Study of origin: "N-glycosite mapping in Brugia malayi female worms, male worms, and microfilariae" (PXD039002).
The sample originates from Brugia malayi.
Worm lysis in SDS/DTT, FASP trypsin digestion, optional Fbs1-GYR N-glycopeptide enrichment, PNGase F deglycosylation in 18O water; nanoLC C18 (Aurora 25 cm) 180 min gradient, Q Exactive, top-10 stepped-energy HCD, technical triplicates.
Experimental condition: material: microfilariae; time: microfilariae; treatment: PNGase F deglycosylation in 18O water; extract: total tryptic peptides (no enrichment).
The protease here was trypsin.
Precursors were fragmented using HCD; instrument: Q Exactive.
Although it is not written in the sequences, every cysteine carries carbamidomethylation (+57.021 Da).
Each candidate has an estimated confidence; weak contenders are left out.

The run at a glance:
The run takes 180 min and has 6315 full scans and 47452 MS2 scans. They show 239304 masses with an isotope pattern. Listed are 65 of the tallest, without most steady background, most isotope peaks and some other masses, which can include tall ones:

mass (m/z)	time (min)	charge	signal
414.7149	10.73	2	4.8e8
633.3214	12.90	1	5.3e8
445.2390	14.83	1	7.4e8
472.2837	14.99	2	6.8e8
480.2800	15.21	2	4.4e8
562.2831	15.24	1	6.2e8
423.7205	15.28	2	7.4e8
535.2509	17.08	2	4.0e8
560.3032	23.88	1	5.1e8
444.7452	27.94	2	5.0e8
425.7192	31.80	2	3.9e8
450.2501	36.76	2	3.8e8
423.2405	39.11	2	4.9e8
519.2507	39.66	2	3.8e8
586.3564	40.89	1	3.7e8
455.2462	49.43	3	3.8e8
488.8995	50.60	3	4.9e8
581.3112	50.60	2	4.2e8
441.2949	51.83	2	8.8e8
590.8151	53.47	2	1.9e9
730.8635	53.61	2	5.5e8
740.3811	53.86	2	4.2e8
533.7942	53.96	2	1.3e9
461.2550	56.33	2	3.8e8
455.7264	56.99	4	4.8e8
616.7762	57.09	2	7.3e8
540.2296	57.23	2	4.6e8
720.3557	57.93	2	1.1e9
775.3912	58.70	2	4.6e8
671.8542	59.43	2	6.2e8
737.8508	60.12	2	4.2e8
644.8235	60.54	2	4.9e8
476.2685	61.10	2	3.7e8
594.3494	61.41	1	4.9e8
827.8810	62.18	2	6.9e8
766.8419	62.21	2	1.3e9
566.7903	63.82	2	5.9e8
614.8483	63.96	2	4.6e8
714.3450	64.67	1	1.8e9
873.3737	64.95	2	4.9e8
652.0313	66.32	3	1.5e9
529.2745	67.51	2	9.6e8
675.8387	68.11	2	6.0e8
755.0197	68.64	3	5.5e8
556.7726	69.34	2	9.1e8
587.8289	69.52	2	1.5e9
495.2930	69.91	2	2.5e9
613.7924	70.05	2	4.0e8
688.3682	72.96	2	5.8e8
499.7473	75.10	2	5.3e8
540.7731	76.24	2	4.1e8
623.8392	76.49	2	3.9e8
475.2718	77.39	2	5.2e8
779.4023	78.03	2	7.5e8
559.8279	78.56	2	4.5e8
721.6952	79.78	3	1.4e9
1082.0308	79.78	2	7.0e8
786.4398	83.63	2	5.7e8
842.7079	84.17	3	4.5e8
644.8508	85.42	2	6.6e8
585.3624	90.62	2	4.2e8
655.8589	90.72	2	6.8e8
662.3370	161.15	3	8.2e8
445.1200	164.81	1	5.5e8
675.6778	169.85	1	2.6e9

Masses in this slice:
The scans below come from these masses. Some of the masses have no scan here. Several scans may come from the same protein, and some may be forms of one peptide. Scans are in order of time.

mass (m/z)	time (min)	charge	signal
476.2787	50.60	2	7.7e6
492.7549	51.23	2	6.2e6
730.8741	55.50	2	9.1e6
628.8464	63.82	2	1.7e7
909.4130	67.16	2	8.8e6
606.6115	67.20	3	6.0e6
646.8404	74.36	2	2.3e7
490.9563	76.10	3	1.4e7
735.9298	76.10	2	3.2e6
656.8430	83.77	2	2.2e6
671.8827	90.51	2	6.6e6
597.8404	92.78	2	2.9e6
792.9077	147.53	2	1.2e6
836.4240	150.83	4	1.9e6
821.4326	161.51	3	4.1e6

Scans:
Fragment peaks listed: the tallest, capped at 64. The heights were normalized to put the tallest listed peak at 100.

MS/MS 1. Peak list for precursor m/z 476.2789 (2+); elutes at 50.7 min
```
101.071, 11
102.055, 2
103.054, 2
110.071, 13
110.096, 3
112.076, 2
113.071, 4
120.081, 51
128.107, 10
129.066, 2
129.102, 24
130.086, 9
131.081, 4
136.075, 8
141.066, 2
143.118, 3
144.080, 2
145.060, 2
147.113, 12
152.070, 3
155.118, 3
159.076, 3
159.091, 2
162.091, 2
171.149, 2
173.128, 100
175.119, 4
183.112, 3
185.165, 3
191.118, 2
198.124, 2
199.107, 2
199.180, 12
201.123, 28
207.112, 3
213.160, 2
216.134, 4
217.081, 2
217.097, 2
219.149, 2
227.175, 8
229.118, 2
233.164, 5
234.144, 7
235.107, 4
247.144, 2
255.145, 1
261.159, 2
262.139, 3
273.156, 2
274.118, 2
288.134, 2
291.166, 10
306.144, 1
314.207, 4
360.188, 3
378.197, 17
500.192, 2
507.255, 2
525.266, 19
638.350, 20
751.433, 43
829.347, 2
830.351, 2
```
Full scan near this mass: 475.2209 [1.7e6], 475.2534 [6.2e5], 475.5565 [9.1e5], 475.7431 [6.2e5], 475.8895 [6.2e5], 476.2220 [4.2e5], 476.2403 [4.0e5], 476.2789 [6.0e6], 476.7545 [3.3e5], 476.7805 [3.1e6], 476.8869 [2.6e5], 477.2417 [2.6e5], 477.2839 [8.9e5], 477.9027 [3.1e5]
Best hit: TVILFSGSK
How sure: almost certain
Explained peaks: y1 (147.11), y2 (234.14), y3 (291.17), y4 (378.20), y5 (525.27), y6 (638.35), y7 (751.43), b2 (201.12), b3 (314.21), y1-H2O (129.10), y1-NH3 (130.09), y2-H2O (216.13), y3-H2O (273.16), y4-H2O (360.19), y5-H2O (507.26), b2-H2O (183.11), a2 (173.13), int(SG) (145.06), int(VI-CO) (185.17), int(IL-CO) (199.18), int(FS-CO) (207.11), int(VI) (213.16), int(FS-H2O) (217.10), int(IL) (227.18), int(LF-CO) (233.16), int(FS) (235.11), int(LF) (261.16), immonium F (120.08)

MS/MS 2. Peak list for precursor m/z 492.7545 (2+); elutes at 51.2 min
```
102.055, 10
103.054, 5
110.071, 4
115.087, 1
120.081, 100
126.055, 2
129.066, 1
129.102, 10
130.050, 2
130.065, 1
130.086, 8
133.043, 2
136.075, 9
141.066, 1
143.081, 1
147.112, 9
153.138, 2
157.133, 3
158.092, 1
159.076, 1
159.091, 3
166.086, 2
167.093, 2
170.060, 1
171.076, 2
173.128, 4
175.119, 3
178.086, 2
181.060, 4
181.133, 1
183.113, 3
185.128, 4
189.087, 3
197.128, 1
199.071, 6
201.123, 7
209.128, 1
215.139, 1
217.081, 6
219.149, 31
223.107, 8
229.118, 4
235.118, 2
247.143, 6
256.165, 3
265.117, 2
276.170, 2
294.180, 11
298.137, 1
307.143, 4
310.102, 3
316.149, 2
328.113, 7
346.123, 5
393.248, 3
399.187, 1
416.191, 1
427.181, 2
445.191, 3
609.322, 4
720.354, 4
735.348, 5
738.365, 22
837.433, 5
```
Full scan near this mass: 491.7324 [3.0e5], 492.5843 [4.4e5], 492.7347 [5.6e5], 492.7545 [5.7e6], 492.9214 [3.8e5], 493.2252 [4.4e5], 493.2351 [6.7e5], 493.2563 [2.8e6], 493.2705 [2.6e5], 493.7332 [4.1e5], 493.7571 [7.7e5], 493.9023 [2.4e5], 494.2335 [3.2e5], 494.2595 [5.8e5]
Best hit: FVESEVFK
How sure: almost certain
Explained peaks: y1 (147.11), y2 (294.18), y3 (393.25), y5 (609.32), y6 (738.37), y7 (837.43), b2 (247.14), y1-H2O (129.10), y1-NH3 (130.09), y2-H2O (276.17), y6-H2O (720.35), a2 (219.15), int(ES-CO) (189.09), int(ES-H2O) (199.07), int(VE-CO) (201.12), int(ES) (217.08), int(VE) (229.12), int(VES-H2O) (298.14), int(VES) (316.15), int(ESE-H2O) (328.11), int(ESE) (346.12), int(VESE) (445.19), immonium E (102.06), immonium F (120.08)

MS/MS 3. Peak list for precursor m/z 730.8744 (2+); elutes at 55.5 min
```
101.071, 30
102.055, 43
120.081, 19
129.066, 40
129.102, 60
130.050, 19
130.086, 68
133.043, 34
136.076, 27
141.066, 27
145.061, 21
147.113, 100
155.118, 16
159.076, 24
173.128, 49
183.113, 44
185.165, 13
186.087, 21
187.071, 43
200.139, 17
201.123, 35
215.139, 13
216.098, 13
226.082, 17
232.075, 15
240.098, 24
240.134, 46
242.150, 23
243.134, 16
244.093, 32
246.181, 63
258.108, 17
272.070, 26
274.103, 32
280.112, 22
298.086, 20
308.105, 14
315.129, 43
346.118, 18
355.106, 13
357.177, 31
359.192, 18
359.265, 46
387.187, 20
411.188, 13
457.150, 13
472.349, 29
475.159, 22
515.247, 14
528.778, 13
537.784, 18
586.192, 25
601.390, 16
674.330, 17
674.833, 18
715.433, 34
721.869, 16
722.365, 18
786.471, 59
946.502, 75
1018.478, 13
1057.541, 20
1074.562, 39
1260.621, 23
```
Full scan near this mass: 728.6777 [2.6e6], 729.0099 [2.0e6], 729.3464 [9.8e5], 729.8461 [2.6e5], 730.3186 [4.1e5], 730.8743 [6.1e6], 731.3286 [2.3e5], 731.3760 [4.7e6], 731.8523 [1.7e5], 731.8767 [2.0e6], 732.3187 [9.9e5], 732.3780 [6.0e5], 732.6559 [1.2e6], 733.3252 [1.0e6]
Best hit: LSGEQCANELLVK
How sure: almost certain
Explained peaks: y1 (147.11), y2 (246.18), y3 (359.27), y4 (472.35), y5 (601.39), y6 (715.43), y7 (786.47), y8 (946.50), y9 (1074.56), y9++ (537.78), y11 (1260.62), y12++ (674.33), b2 (201.12), b4 (387.19), b5 (515.25), y1-H2O (129.10), y1-NH3 (130.09), y9-NH3 (1057.54), y9-H2O++ (528.78), b2-H2O (183.11), b3-H2O (240.13), a2 (173.13), a4 (359.19), parent-H2O++ (721.87), parent-NH3++ (722.37), int(SG) (145.06), int(GE-CO) (159.08), int(AN) (186.09), int(GE) (187.07), int(EL-CO) (215.14), int(NE-CO) (216.10), int(NE-H2O) (226.08), int(CA) (232.08), int(EQ-H2O) (240.10), int(EL) (243.13), int(NE) (244.09), int(EQ) (258.11), int(SGE) (274.10), int(GEQ) (315.13), int(CAN) (346.12), int(NEL) (357.18), int(GEQC) (475.16), immonium Q (101.07), immonium E (102.06), immonium C(cam) (133.04), y12++ isotope (674.83)

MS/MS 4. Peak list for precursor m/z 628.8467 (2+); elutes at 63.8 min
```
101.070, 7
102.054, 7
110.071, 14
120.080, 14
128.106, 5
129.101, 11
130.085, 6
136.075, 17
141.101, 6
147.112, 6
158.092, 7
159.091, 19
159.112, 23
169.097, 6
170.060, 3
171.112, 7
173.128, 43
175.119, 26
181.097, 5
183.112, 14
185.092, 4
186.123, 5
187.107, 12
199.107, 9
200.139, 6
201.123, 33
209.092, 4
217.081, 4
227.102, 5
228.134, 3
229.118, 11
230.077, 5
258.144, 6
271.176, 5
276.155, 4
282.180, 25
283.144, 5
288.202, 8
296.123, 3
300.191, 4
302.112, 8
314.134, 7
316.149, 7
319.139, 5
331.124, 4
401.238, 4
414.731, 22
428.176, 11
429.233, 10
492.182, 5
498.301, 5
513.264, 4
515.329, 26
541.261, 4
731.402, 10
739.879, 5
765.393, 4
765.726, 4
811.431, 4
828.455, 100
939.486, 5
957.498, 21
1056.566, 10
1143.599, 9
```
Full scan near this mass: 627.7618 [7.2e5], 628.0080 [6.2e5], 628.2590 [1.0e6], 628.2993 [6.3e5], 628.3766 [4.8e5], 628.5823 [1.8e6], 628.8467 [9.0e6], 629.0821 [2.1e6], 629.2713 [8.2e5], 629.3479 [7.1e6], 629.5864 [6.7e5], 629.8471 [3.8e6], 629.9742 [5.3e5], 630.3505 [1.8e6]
Best hit: ISVEPTDNILR
How sure: almost certain
Explained peaks: y1 (175.12), y2 (288.20), y4 (515.33), y6 (731.40), y7 (828.46), y7++ (414.73), y8 (957.50), y9 (1056.57), y10 (1143.60), b2 (201.12), b3 (300.19), b4 (429.23), y1-NH3 (158.09), y2-NH3 (271.18), y4-NH3 (498.30), y7-NH3 (811.43), y8-H2O (939.49), b2-H2O (183.11), b3-H2O (282.18), a2 (173.13), a4 (401.24), int(SV-CO) (159.11), int(SV-H2O) (169.10), int(PT-CO) (171.11), int(PT-H2O) (181.10), int(SV) (187.11), int(PT) (199.11), int(NI-CO) (200.14), int(EP-H2O) (209.09), int(TD) (217.08), int(EP) (227.10), int(NI) (228.13), int(VE) (229.12), int(DN) (230.08), int(PTD-H2O) (296.12), int(PTD) (314.13), int(SVE) (316.15), int(TDN) (331.12), int(PTDN) (428.18), int(PTDNI) (541.26), immonium E (102.05)

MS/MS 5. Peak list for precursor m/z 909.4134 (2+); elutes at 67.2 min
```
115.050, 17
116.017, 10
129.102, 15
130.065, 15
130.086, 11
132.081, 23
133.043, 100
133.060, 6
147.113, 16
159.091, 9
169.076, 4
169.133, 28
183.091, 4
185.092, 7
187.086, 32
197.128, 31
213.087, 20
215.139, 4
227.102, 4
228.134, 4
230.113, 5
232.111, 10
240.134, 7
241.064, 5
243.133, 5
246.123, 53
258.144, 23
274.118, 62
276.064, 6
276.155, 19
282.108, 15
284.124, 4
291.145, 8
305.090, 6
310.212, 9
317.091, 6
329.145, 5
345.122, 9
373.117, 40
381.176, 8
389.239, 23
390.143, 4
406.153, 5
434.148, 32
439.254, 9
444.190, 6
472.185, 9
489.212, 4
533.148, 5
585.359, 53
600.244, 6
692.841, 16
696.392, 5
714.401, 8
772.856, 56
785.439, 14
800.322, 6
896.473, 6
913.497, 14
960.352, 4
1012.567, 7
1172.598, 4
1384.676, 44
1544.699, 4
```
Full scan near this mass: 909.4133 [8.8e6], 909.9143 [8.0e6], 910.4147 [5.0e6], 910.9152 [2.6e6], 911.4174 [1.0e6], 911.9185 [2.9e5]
Best hit: SWCPDCVQAEPVIEK
How sure: almost certain
Explained peaks: y1 (147.11), y2 (276.16), y3 (389.24), y5 (585.36), y6 (714.40), y7 (785.44), y8 (913.50), y9 (1012.57), y10 (1172.60), y12 (1384.68), y12++ (692.84), y13 (1544.70), y13++ (772.86), b2 (274.12), b3 (434.15), y1-H2O (129.10), y1-NH3 (130.09), y2-H2O (258.14), y6-H2O (696.39), y8-NH3 (896.47), a2 (246.12), a3 (406.15), int(PV-CO) (169.13), int(PD-CO) (185.09), int(PV) (197.13), int(PD) (213.09), int(IE-CO) (215.14), int(EP) (227.10), int(VQ) (228.13), int(IE) (243.13), int(DC) (276.06), int(PVI) (310.21), int(QAE) (329.15), int(CPD) (373.12), int(EPVI) (439.25), int(PDCV) (472.19), int(CPDC) (533.15), int(PDCVQ) (600.24), immonium C(cam) (133.04), immonium W (159.09)

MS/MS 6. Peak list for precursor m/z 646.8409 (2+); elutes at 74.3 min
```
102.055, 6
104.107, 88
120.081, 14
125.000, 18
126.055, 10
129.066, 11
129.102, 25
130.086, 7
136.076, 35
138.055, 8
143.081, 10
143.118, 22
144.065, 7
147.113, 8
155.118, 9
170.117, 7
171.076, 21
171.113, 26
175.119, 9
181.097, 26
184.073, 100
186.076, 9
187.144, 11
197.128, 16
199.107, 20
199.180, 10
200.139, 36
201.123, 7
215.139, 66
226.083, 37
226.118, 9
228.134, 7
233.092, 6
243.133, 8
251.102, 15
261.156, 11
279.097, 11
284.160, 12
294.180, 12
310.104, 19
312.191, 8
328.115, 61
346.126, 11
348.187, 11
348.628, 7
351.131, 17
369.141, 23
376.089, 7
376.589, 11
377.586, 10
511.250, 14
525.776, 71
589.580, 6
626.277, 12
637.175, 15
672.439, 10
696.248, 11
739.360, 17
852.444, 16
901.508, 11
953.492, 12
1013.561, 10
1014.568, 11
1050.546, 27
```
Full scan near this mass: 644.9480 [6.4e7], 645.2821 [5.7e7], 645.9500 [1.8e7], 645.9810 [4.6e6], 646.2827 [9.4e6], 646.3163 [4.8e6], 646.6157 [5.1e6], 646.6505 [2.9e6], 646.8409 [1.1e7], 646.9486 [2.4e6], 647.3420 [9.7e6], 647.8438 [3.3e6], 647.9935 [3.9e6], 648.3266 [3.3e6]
Best hit: EIPTLLDYSNK
How sure: almost certain
Explained peaks: y1 (147.11), y2 (261.16), y3 (348.19), y4 (511.25), y5 (626.28), y6 (739.36), y7 (852.44), y8 (953.49), y9 (1050.55), y9++ (525.78), b2 (243.13), y1-H2O (129.10), y1-NH3 (130.09), a1 (102.06), a2 (215.14), a3 (312.19), immonium Y (136.08)

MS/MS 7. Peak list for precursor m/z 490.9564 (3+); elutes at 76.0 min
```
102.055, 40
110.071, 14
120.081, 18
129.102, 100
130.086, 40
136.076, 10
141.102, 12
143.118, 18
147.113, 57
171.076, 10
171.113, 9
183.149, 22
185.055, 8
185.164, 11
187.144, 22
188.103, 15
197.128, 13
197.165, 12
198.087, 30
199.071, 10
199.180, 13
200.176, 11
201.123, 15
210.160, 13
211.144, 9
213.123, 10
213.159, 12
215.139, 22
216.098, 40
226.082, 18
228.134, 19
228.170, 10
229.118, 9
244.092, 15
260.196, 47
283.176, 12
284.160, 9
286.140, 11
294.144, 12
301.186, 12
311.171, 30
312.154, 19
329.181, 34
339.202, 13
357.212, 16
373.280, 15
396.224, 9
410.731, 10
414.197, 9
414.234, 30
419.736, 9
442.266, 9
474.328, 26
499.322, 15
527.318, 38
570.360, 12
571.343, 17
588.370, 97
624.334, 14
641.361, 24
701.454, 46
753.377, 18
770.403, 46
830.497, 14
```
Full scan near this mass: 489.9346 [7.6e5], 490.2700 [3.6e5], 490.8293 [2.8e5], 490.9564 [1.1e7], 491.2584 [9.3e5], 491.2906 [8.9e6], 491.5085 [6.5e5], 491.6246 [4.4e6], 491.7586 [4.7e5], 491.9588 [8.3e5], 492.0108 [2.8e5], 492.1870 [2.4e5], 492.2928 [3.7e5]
Best hit: KVEGLNELNTLLK
How sure: almost certain
Explained peaks: y1 (147.11), y2 (260.20), y3 (373.28), y3++ (187.14), y4 (474.33), y5 (588.37), y6 (701.45), y7 (830.50), b2 (228.17), b3 (357.21), b4 (414.23), b5 (527.32), b6 (641.36), b7 (770.40), y1-H2O (129.10), y1-NH3 (130.09), y5-H2O (570.36), y5-NH3 (571.34), b2-H2O (210.16), b2-NH3 (211.14), b3-H2O (339.20), b4-H2O (396.22), b6-NH3 (624.33), b7-NH3 (753.38), a2 (200.18), a5 (499.32), int(GL-CO) (143.12), int(GL) (171.11), int(NT-CO) (188.10), int(TL-H2O) (197.13), int(NT-H2O) (198.09), int(VE-CO) (201.12), int(TL) (215.14), int(NT) (216.10), int(NE-H2O) (226.08), int(LN) (228.13), int(VE) (229.12), int(NE) (244.09), int(VEG) (286.14), int(LNT-H2O) (311.17), int(LNT) (329.18), int(EGLN) (414.20), int(LNTL) (442.27), immonium E (102.06)

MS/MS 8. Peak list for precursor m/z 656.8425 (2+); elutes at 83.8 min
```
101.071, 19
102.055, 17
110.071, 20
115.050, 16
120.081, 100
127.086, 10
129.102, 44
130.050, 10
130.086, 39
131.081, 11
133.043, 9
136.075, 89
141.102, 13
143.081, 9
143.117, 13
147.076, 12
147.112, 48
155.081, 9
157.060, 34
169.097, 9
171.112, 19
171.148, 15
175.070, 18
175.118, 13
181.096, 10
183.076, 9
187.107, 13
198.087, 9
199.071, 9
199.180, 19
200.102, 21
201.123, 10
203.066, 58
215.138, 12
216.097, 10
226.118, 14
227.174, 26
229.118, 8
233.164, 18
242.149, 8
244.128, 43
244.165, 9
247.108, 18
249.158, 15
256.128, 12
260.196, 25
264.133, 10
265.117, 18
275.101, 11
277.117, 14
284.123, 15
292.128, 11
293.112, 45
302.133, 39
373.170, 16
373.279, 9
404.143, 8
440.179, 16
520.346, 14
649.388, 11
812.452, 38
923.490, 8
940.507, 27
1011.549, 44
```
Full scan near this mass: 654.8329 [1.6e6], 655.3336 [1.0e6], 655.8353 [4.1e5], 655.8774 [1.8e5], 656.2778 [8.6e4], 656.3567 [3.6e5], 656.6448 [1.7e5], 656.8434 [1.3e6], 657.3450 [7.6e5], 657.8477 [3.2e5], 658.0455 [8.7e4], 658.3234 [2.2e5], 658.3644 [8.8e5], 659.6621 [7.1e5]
Best hit: SDVAQYEFLLK
How sure: almost certain
Explained peaks: y1 (147.11), y2 (260.20), y3 (373.28), y4 (520.35), y5 (649.39), y6 (812.45), y7 (940.51), y8 (1011.55), b2 (203.07), b3 (302.13), b4 (373.17), y1-H2O (129.10), y1-NH3 (130.09), y7-NH3 (923.49), b3-H2O (284.12), a2 (175.07), int(VA-CO) (143.12), int(VA) (171.11), int(LL-CO) (199.18), int(AQ) (200.10), int(LL) (227.17), int(QY-CO) (264.13), int(YE-CO) (265.12), int(YE-H2O) (275.10), int(EF) (277.12), int(QY) (292.13), int(YE) (293.11), int(YEF) (440.18), immonium Q (101.07), immonium E (102.06), immonium F (120.08), immonium Y (136.08)

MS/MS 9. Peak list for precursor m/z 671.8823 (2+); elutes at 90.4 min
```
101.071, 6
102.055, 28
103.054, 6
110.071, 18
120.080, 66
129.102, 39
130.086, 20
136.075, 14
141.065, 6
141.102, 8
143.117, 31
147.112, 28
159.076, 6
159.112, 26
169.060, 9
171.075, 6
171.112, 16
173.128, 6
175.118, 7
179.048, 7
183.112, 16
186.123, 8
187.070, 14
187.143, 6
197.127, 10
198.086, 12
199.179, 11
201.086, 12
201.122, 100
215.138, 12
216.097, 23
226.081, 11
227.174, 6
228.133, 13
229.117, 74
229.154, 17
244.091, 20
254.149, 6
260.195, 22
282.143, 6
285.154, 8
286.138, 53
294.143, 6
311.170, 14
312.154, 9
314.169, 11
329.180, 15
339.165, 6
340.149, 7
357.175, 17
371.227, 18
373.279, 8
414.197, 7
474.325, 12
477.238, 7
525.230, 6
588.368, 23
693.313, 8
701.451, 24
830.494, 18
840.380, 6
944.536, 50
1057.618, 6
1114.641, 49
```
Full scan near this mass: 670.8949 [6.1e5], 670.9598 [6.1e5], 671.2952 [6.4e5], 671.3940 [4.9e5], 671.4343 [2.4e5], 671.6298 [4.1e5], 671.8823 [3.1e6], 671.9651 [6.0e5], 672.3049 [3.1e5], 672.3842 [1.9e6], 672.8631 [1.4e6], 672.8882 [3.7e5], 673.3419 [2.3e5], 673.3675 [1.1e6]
Compared with scan 7, the neutral mass is about 128.10 Da lighter. Recurring here: scan 7's y1, y2, y3, y4, y5, y6 and y7. Moved by the same mass: that scan's b3 to 229.12 (b2 here), b4 to 286.14 (b3 here).
Best hit: VEGLNELNTLLK
How sure: almost certain
Explained peaks: y1 (147.11), y2 (260.20), y3 (373.28), y4 (474.33), y5 (588.37), y6 (701.45), y7 (830.49), y8 (944.54), y9 (1057.62), y10 (1114.64), b2 (229.12), b3 (286.14), y1-H2O (129.10), y1-NH3 (130.09), a2 (201.12), int(GL-CO) (143.12), int(EG-CO) (159.08), int(EG-H2O) (169.06), int(GL) (171.11), int(EG) (187.07), int(TL-CO) (187.14), int(TL-H2O) (197.13), int(NT-H2O) (198.09), int(LL-CO) (199.18), int(TL) (215.14), int(NT) (216.10), int(NE-H2O) (226.08), int(LL) (227.17), int(LN) (228.13), int(NE) (244.09), int(GLN) (285.15), int(LNT-H2O) (311.17), int(LNT) (329.18), int(LNE-H2O) (339.17), int(LNE) (357.18), int(EGLN) (414.20), immonium E (102.06)

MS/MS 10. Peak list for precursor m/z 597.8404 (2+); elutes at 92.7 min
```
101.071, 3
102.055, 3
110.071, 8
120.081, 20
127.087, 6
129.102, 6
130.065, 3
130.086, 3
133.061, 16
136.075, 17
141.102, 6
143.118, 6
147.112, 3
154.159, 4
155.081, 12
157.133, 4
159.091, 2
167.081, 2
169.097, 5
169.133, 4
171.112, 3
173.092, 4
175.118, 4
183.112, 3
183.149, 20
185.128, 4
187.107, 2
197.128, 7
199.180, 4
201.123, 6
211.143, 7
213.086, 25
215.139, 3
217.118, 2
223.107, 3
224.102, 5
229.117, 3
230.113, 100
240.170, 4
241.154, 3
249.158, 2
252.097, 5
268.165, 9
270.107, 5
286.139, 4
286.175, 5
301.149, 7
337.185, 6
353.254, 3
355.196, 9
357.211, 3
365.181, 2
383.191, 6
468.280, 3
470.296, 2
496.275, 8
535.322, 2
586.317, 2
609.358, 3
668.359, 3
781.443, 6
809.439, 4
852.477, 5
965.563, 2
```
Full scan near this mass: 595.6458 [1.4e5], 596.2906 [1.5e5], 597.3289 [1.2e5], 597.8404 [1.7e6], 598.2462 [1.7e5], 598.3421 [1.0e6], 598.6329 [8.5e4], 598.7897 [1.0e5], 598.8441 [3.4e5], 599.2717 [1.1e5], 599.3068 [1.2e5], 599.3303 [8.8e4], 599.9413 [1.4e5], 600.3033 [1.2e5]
Best hit: IDGPIITALAPN
How sure: almost certain
Explained peaks: y1 (133.06), y2 (230.11), y3 (301.15), y6 (586.32), b2 (229.12), b3 (286.14), b4 (383.19), b5 (496.28), b6 (609.36), b8 (781.44), b10 (965.56), y2-NH3 (213.09), b4-H2O (365.18), a2 (201.12), a4 (355.20), a5 (468.28), int(GP-CO) (127.09), int(AP-CO) (141.10), int(GP) (155.08), int(AL-CO) (157.13), int(AP) (169.10), int(TA) (173.09), int(PI-CO) (183.15), int(AL) (185.13), int(IT-H2O) (197.13), int(PI) (211.14), int(IT) (215.14), int(GPI) (268.17), int(DGP) (270.11), int(ITA) (286.18), int(TALA) (357.21)

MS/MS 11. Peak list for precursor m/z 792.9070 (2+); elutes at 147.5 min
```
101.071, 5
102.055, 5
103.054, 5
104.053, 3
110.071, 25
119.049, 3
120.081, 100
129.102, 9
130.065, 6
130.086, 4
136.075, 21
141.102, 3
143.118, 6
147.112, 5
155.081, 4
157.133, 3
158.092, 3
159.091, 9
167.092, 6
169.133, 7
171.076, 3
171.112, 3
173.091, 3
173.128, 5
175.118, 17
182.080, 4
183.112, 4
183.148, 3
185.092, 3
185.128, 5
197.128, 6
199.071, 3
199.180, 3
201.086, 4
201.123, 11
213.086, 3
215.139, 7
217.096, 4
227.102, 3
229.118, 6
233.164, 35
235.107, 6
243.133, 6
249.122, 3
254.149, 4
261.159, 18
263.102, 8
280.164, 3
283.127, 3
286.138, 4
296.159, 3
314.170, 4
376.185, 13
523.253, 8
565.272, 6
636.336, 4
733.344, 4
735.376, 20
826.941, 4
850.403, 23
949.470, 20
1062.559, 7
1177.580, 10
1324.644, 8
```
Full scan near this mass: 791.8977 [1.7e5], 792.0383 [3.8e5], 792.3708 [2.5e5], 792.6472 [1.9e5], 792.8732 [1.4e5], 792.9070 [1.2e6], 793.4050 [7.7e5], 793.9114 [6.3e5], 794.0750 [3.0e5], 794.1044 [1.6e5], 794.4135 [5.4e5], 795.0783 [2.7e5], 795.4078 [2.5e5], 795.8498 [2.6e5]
Best hit: FLFDLVDGLNFER
How sure: almost certain
Explained peaks: y1 (175.12), y4 (565.27), y6 (735.38), y7 (850.40), y8 (949.47), y9 (1062.56), y10 (1177.58), y11 (1324.64), b2 (261.16), b4 (523.25), b5 (636.34), y1-NH3 (158.09), a2 (233.16), int(GL-CO) (143.12), int(GL) (171.11), int(DL-CO) (201.12), int(DL) (229.12), int(FD-CO) (235.11), int(FD) (263.10), int(DGL) (286.14), int(LFD) (376.19), immonium E (102.06), immonium F (120.08)

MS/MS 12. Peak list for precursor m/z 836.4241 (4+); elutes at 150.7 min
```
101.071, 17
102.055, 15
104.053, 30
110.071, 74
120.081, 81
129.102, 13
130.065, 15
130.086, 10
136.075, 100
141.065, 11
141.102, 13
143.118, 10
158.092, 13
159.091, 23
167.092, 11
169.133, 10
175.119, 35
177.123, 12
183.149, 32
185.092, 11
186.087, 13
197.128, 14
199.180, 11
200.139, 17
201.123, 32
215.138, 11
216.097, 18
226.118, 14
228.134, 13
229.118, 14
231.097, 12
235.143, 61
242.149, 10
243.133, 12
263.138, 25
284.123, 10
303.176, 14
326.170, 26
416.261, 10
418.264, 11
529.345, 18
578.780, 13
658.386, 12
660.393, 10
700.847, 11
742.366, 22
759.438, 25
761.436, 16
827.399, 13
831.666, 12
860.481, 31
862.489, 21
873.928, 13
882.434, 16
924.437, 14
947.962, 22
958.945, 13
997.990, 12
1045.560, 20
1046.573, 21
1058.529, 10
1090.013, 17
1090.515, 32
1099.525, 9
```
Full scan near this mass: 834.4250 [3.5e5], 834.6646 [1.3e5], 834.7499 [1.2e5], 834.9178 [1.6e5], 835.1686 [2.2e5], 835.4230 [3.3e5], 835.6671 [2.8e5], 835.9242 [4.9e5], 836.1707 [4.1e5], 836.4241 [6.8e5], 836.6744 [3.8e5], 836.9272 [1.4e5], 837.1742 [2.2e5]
Best hit: YVPLDHSGTIHNTLNTMVDSVNATTELIQR isolated at M+3
How sure: highly likely
Explained peaks: y1 (175.12), y2 (303.18), y3 (416.26), y4 (529.35), y5 (658.39), y6 (759.44), y7 (860.48), y9 (1045.56), b2 (263.14), b16++ (882.43), b17++ (947.96), b23+++ (827.40), y1-NH3 (158.09), b16-NH3++ (873.93), b20-NH3++ (1090.01), a2 (235.14), int(VP-CO) (169.13), int(NA) (186.09), int(VP) (197.13), int(LN-CO) (200.14), int(LD-CO) (201.12), int(TI) (215.14), int(NT) (216.10), int(LN) (228.13), int(LD) (229.12), int(TE) (231.10), int(IQ) (242.15), int(EL) (243.13), int(PLD) (326.17), immonium Q (101.07), immonium E (102.06), immonium M (104.05), immonium H (110.07), immonium Y (136.08), y9 isotope (1046.57), b20-NH3++ isotope (1090.52)

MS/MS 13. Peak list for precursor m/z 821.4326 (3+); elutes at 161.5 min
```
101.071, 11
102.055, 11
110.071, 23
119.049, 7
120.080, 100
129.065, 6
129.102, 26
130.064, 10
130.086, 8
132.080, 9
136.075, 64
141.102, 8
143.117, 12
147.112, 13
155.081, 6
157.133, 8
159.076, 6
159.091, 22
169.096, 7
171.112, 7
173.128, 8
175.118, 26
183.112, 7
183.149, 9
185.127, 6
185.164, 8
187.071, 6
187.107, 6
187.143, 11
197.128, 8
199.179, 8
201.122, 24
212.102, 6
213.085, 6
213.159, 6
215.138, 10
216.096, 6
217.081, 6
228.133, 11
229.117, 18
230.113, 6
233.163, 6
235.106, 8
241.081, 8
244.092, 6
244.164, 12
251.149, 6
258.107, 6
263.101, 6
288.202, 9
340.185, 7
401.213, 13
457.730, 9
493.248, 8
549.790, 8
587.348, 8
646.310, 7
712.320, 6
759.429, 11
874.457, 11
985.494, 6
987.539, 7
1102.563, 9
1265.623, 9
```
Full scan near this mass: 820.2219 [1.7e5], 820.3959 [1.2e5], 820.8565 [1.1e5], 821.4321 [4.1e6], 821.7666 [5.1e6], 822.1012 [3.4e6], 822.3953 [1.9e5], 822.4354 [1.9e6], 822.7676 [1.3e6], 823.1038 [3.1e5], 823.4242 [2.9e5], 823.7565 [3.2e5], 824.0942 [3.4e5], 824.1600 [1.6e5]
Best hit: QNAVTDTLAALVYDIDATAEVLR
How sure: highly likely
Explained peaks: y1 (175.12), y2 (288.20), y5 (587.35), y7 (759.43), y8 (874.46), y9 (987.54), y10 (1102.56), y11 (1265.62), b10 (985.49), b7-H2O (712.32), a1 (101.07), immonium E (102.06), immonium Y (136.08)

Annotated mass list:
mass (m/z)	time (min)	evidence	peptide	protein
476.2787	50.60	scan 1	TVILFSGSK	Thioredoxin domain-containing protein 17 (A0A5S6PX52)
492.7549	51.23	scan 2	FVESEVFK	N-acyl-aliphatic-L-amino acid amidohydrolase (A0A4E9FDX0)
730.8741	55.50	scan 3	LSGEQCANELLVK	Thioredoxin domain-containing protein 17 (A0A5S6PX52)
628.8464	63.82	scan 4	ISVEPTDNILR	LIM zinc-binding domain-containing protein (A0A8L7TGA5)
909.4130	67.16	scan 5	SWCPDCVQAEPVIEK	Thioredoxin domain-containing protein 17 (A0A5S6PX52)
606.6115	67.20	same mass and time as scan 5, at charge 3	SWCPDCVQAEPVIEK	Thioredoxin domain-containing protein 17 (A0A5S6PX52)
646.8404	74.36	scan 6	EIPTLLDYSNK	Thioredoxin domain-containing protein 17 (A0A5S6PX52)
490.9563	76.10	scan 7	KVEGLNELNTLLK	Thioredoxin domain-containing protein 17 (A0A5S6PX52)
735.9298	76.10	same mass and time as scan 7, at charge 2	KVEGLNELNTLLK	Thioredoxin domain-containing protein 17 (A0A5S6PX52)
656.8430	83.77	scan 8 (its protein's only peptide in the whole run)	SDVAQYEFLLK	Bm449 (rests on one peptide)
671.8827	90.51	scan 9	VEGLNELNTLLK	Thioredoxin domain-containing protein 17 (A0A5S6PX52)
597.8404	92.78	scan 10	IDGPIITALAPN	LIM zinc-binding domain-containing protein (A0A8L7TGA5)
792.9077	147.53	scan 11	FLFDLVDGLNFER	N-acyl-aliphatic-L-amino acid amidohydrolase (A0A4E9FDX0)
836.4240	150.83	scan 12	YVPLDHSGTIHNTLNTMVDSVNATTELIQR isolated at M+3	LIM zinc-binding domain-containing protein (A0A8L7TGA5)
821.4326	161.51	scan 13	QNAVTDTLAALVYDIDATAEVLR	LIM zinc-binding domain-containing protein (A0A8L7TGA5)

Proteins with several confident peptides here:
- Scans 1, 3, 5, 6, 7 and 9: 6 peptides of Thioredoxin domain-containing protein 17 (Bm9224, A0A5S6PX52). These scans cover residues 7-19, 25-33, 38-52, 97-107 and 111-123 of its 129 residues.
- Scans 2 and 11: 2 peptides of N-acyl-aliphatic-L-amino acid amidohydrolase (Bm17575, A0A4E9FDX0). These scans cover residues 40-52 and 165-172 of its 410 residues.
- Scans 4, 10, 12 and 13: 4 peptides of LIM zinc-binding domain-containing protein (A0A8L7TGA5). These scans cover residues 31-60, 82-92, 114-136 and 235-246 of its 308 residues.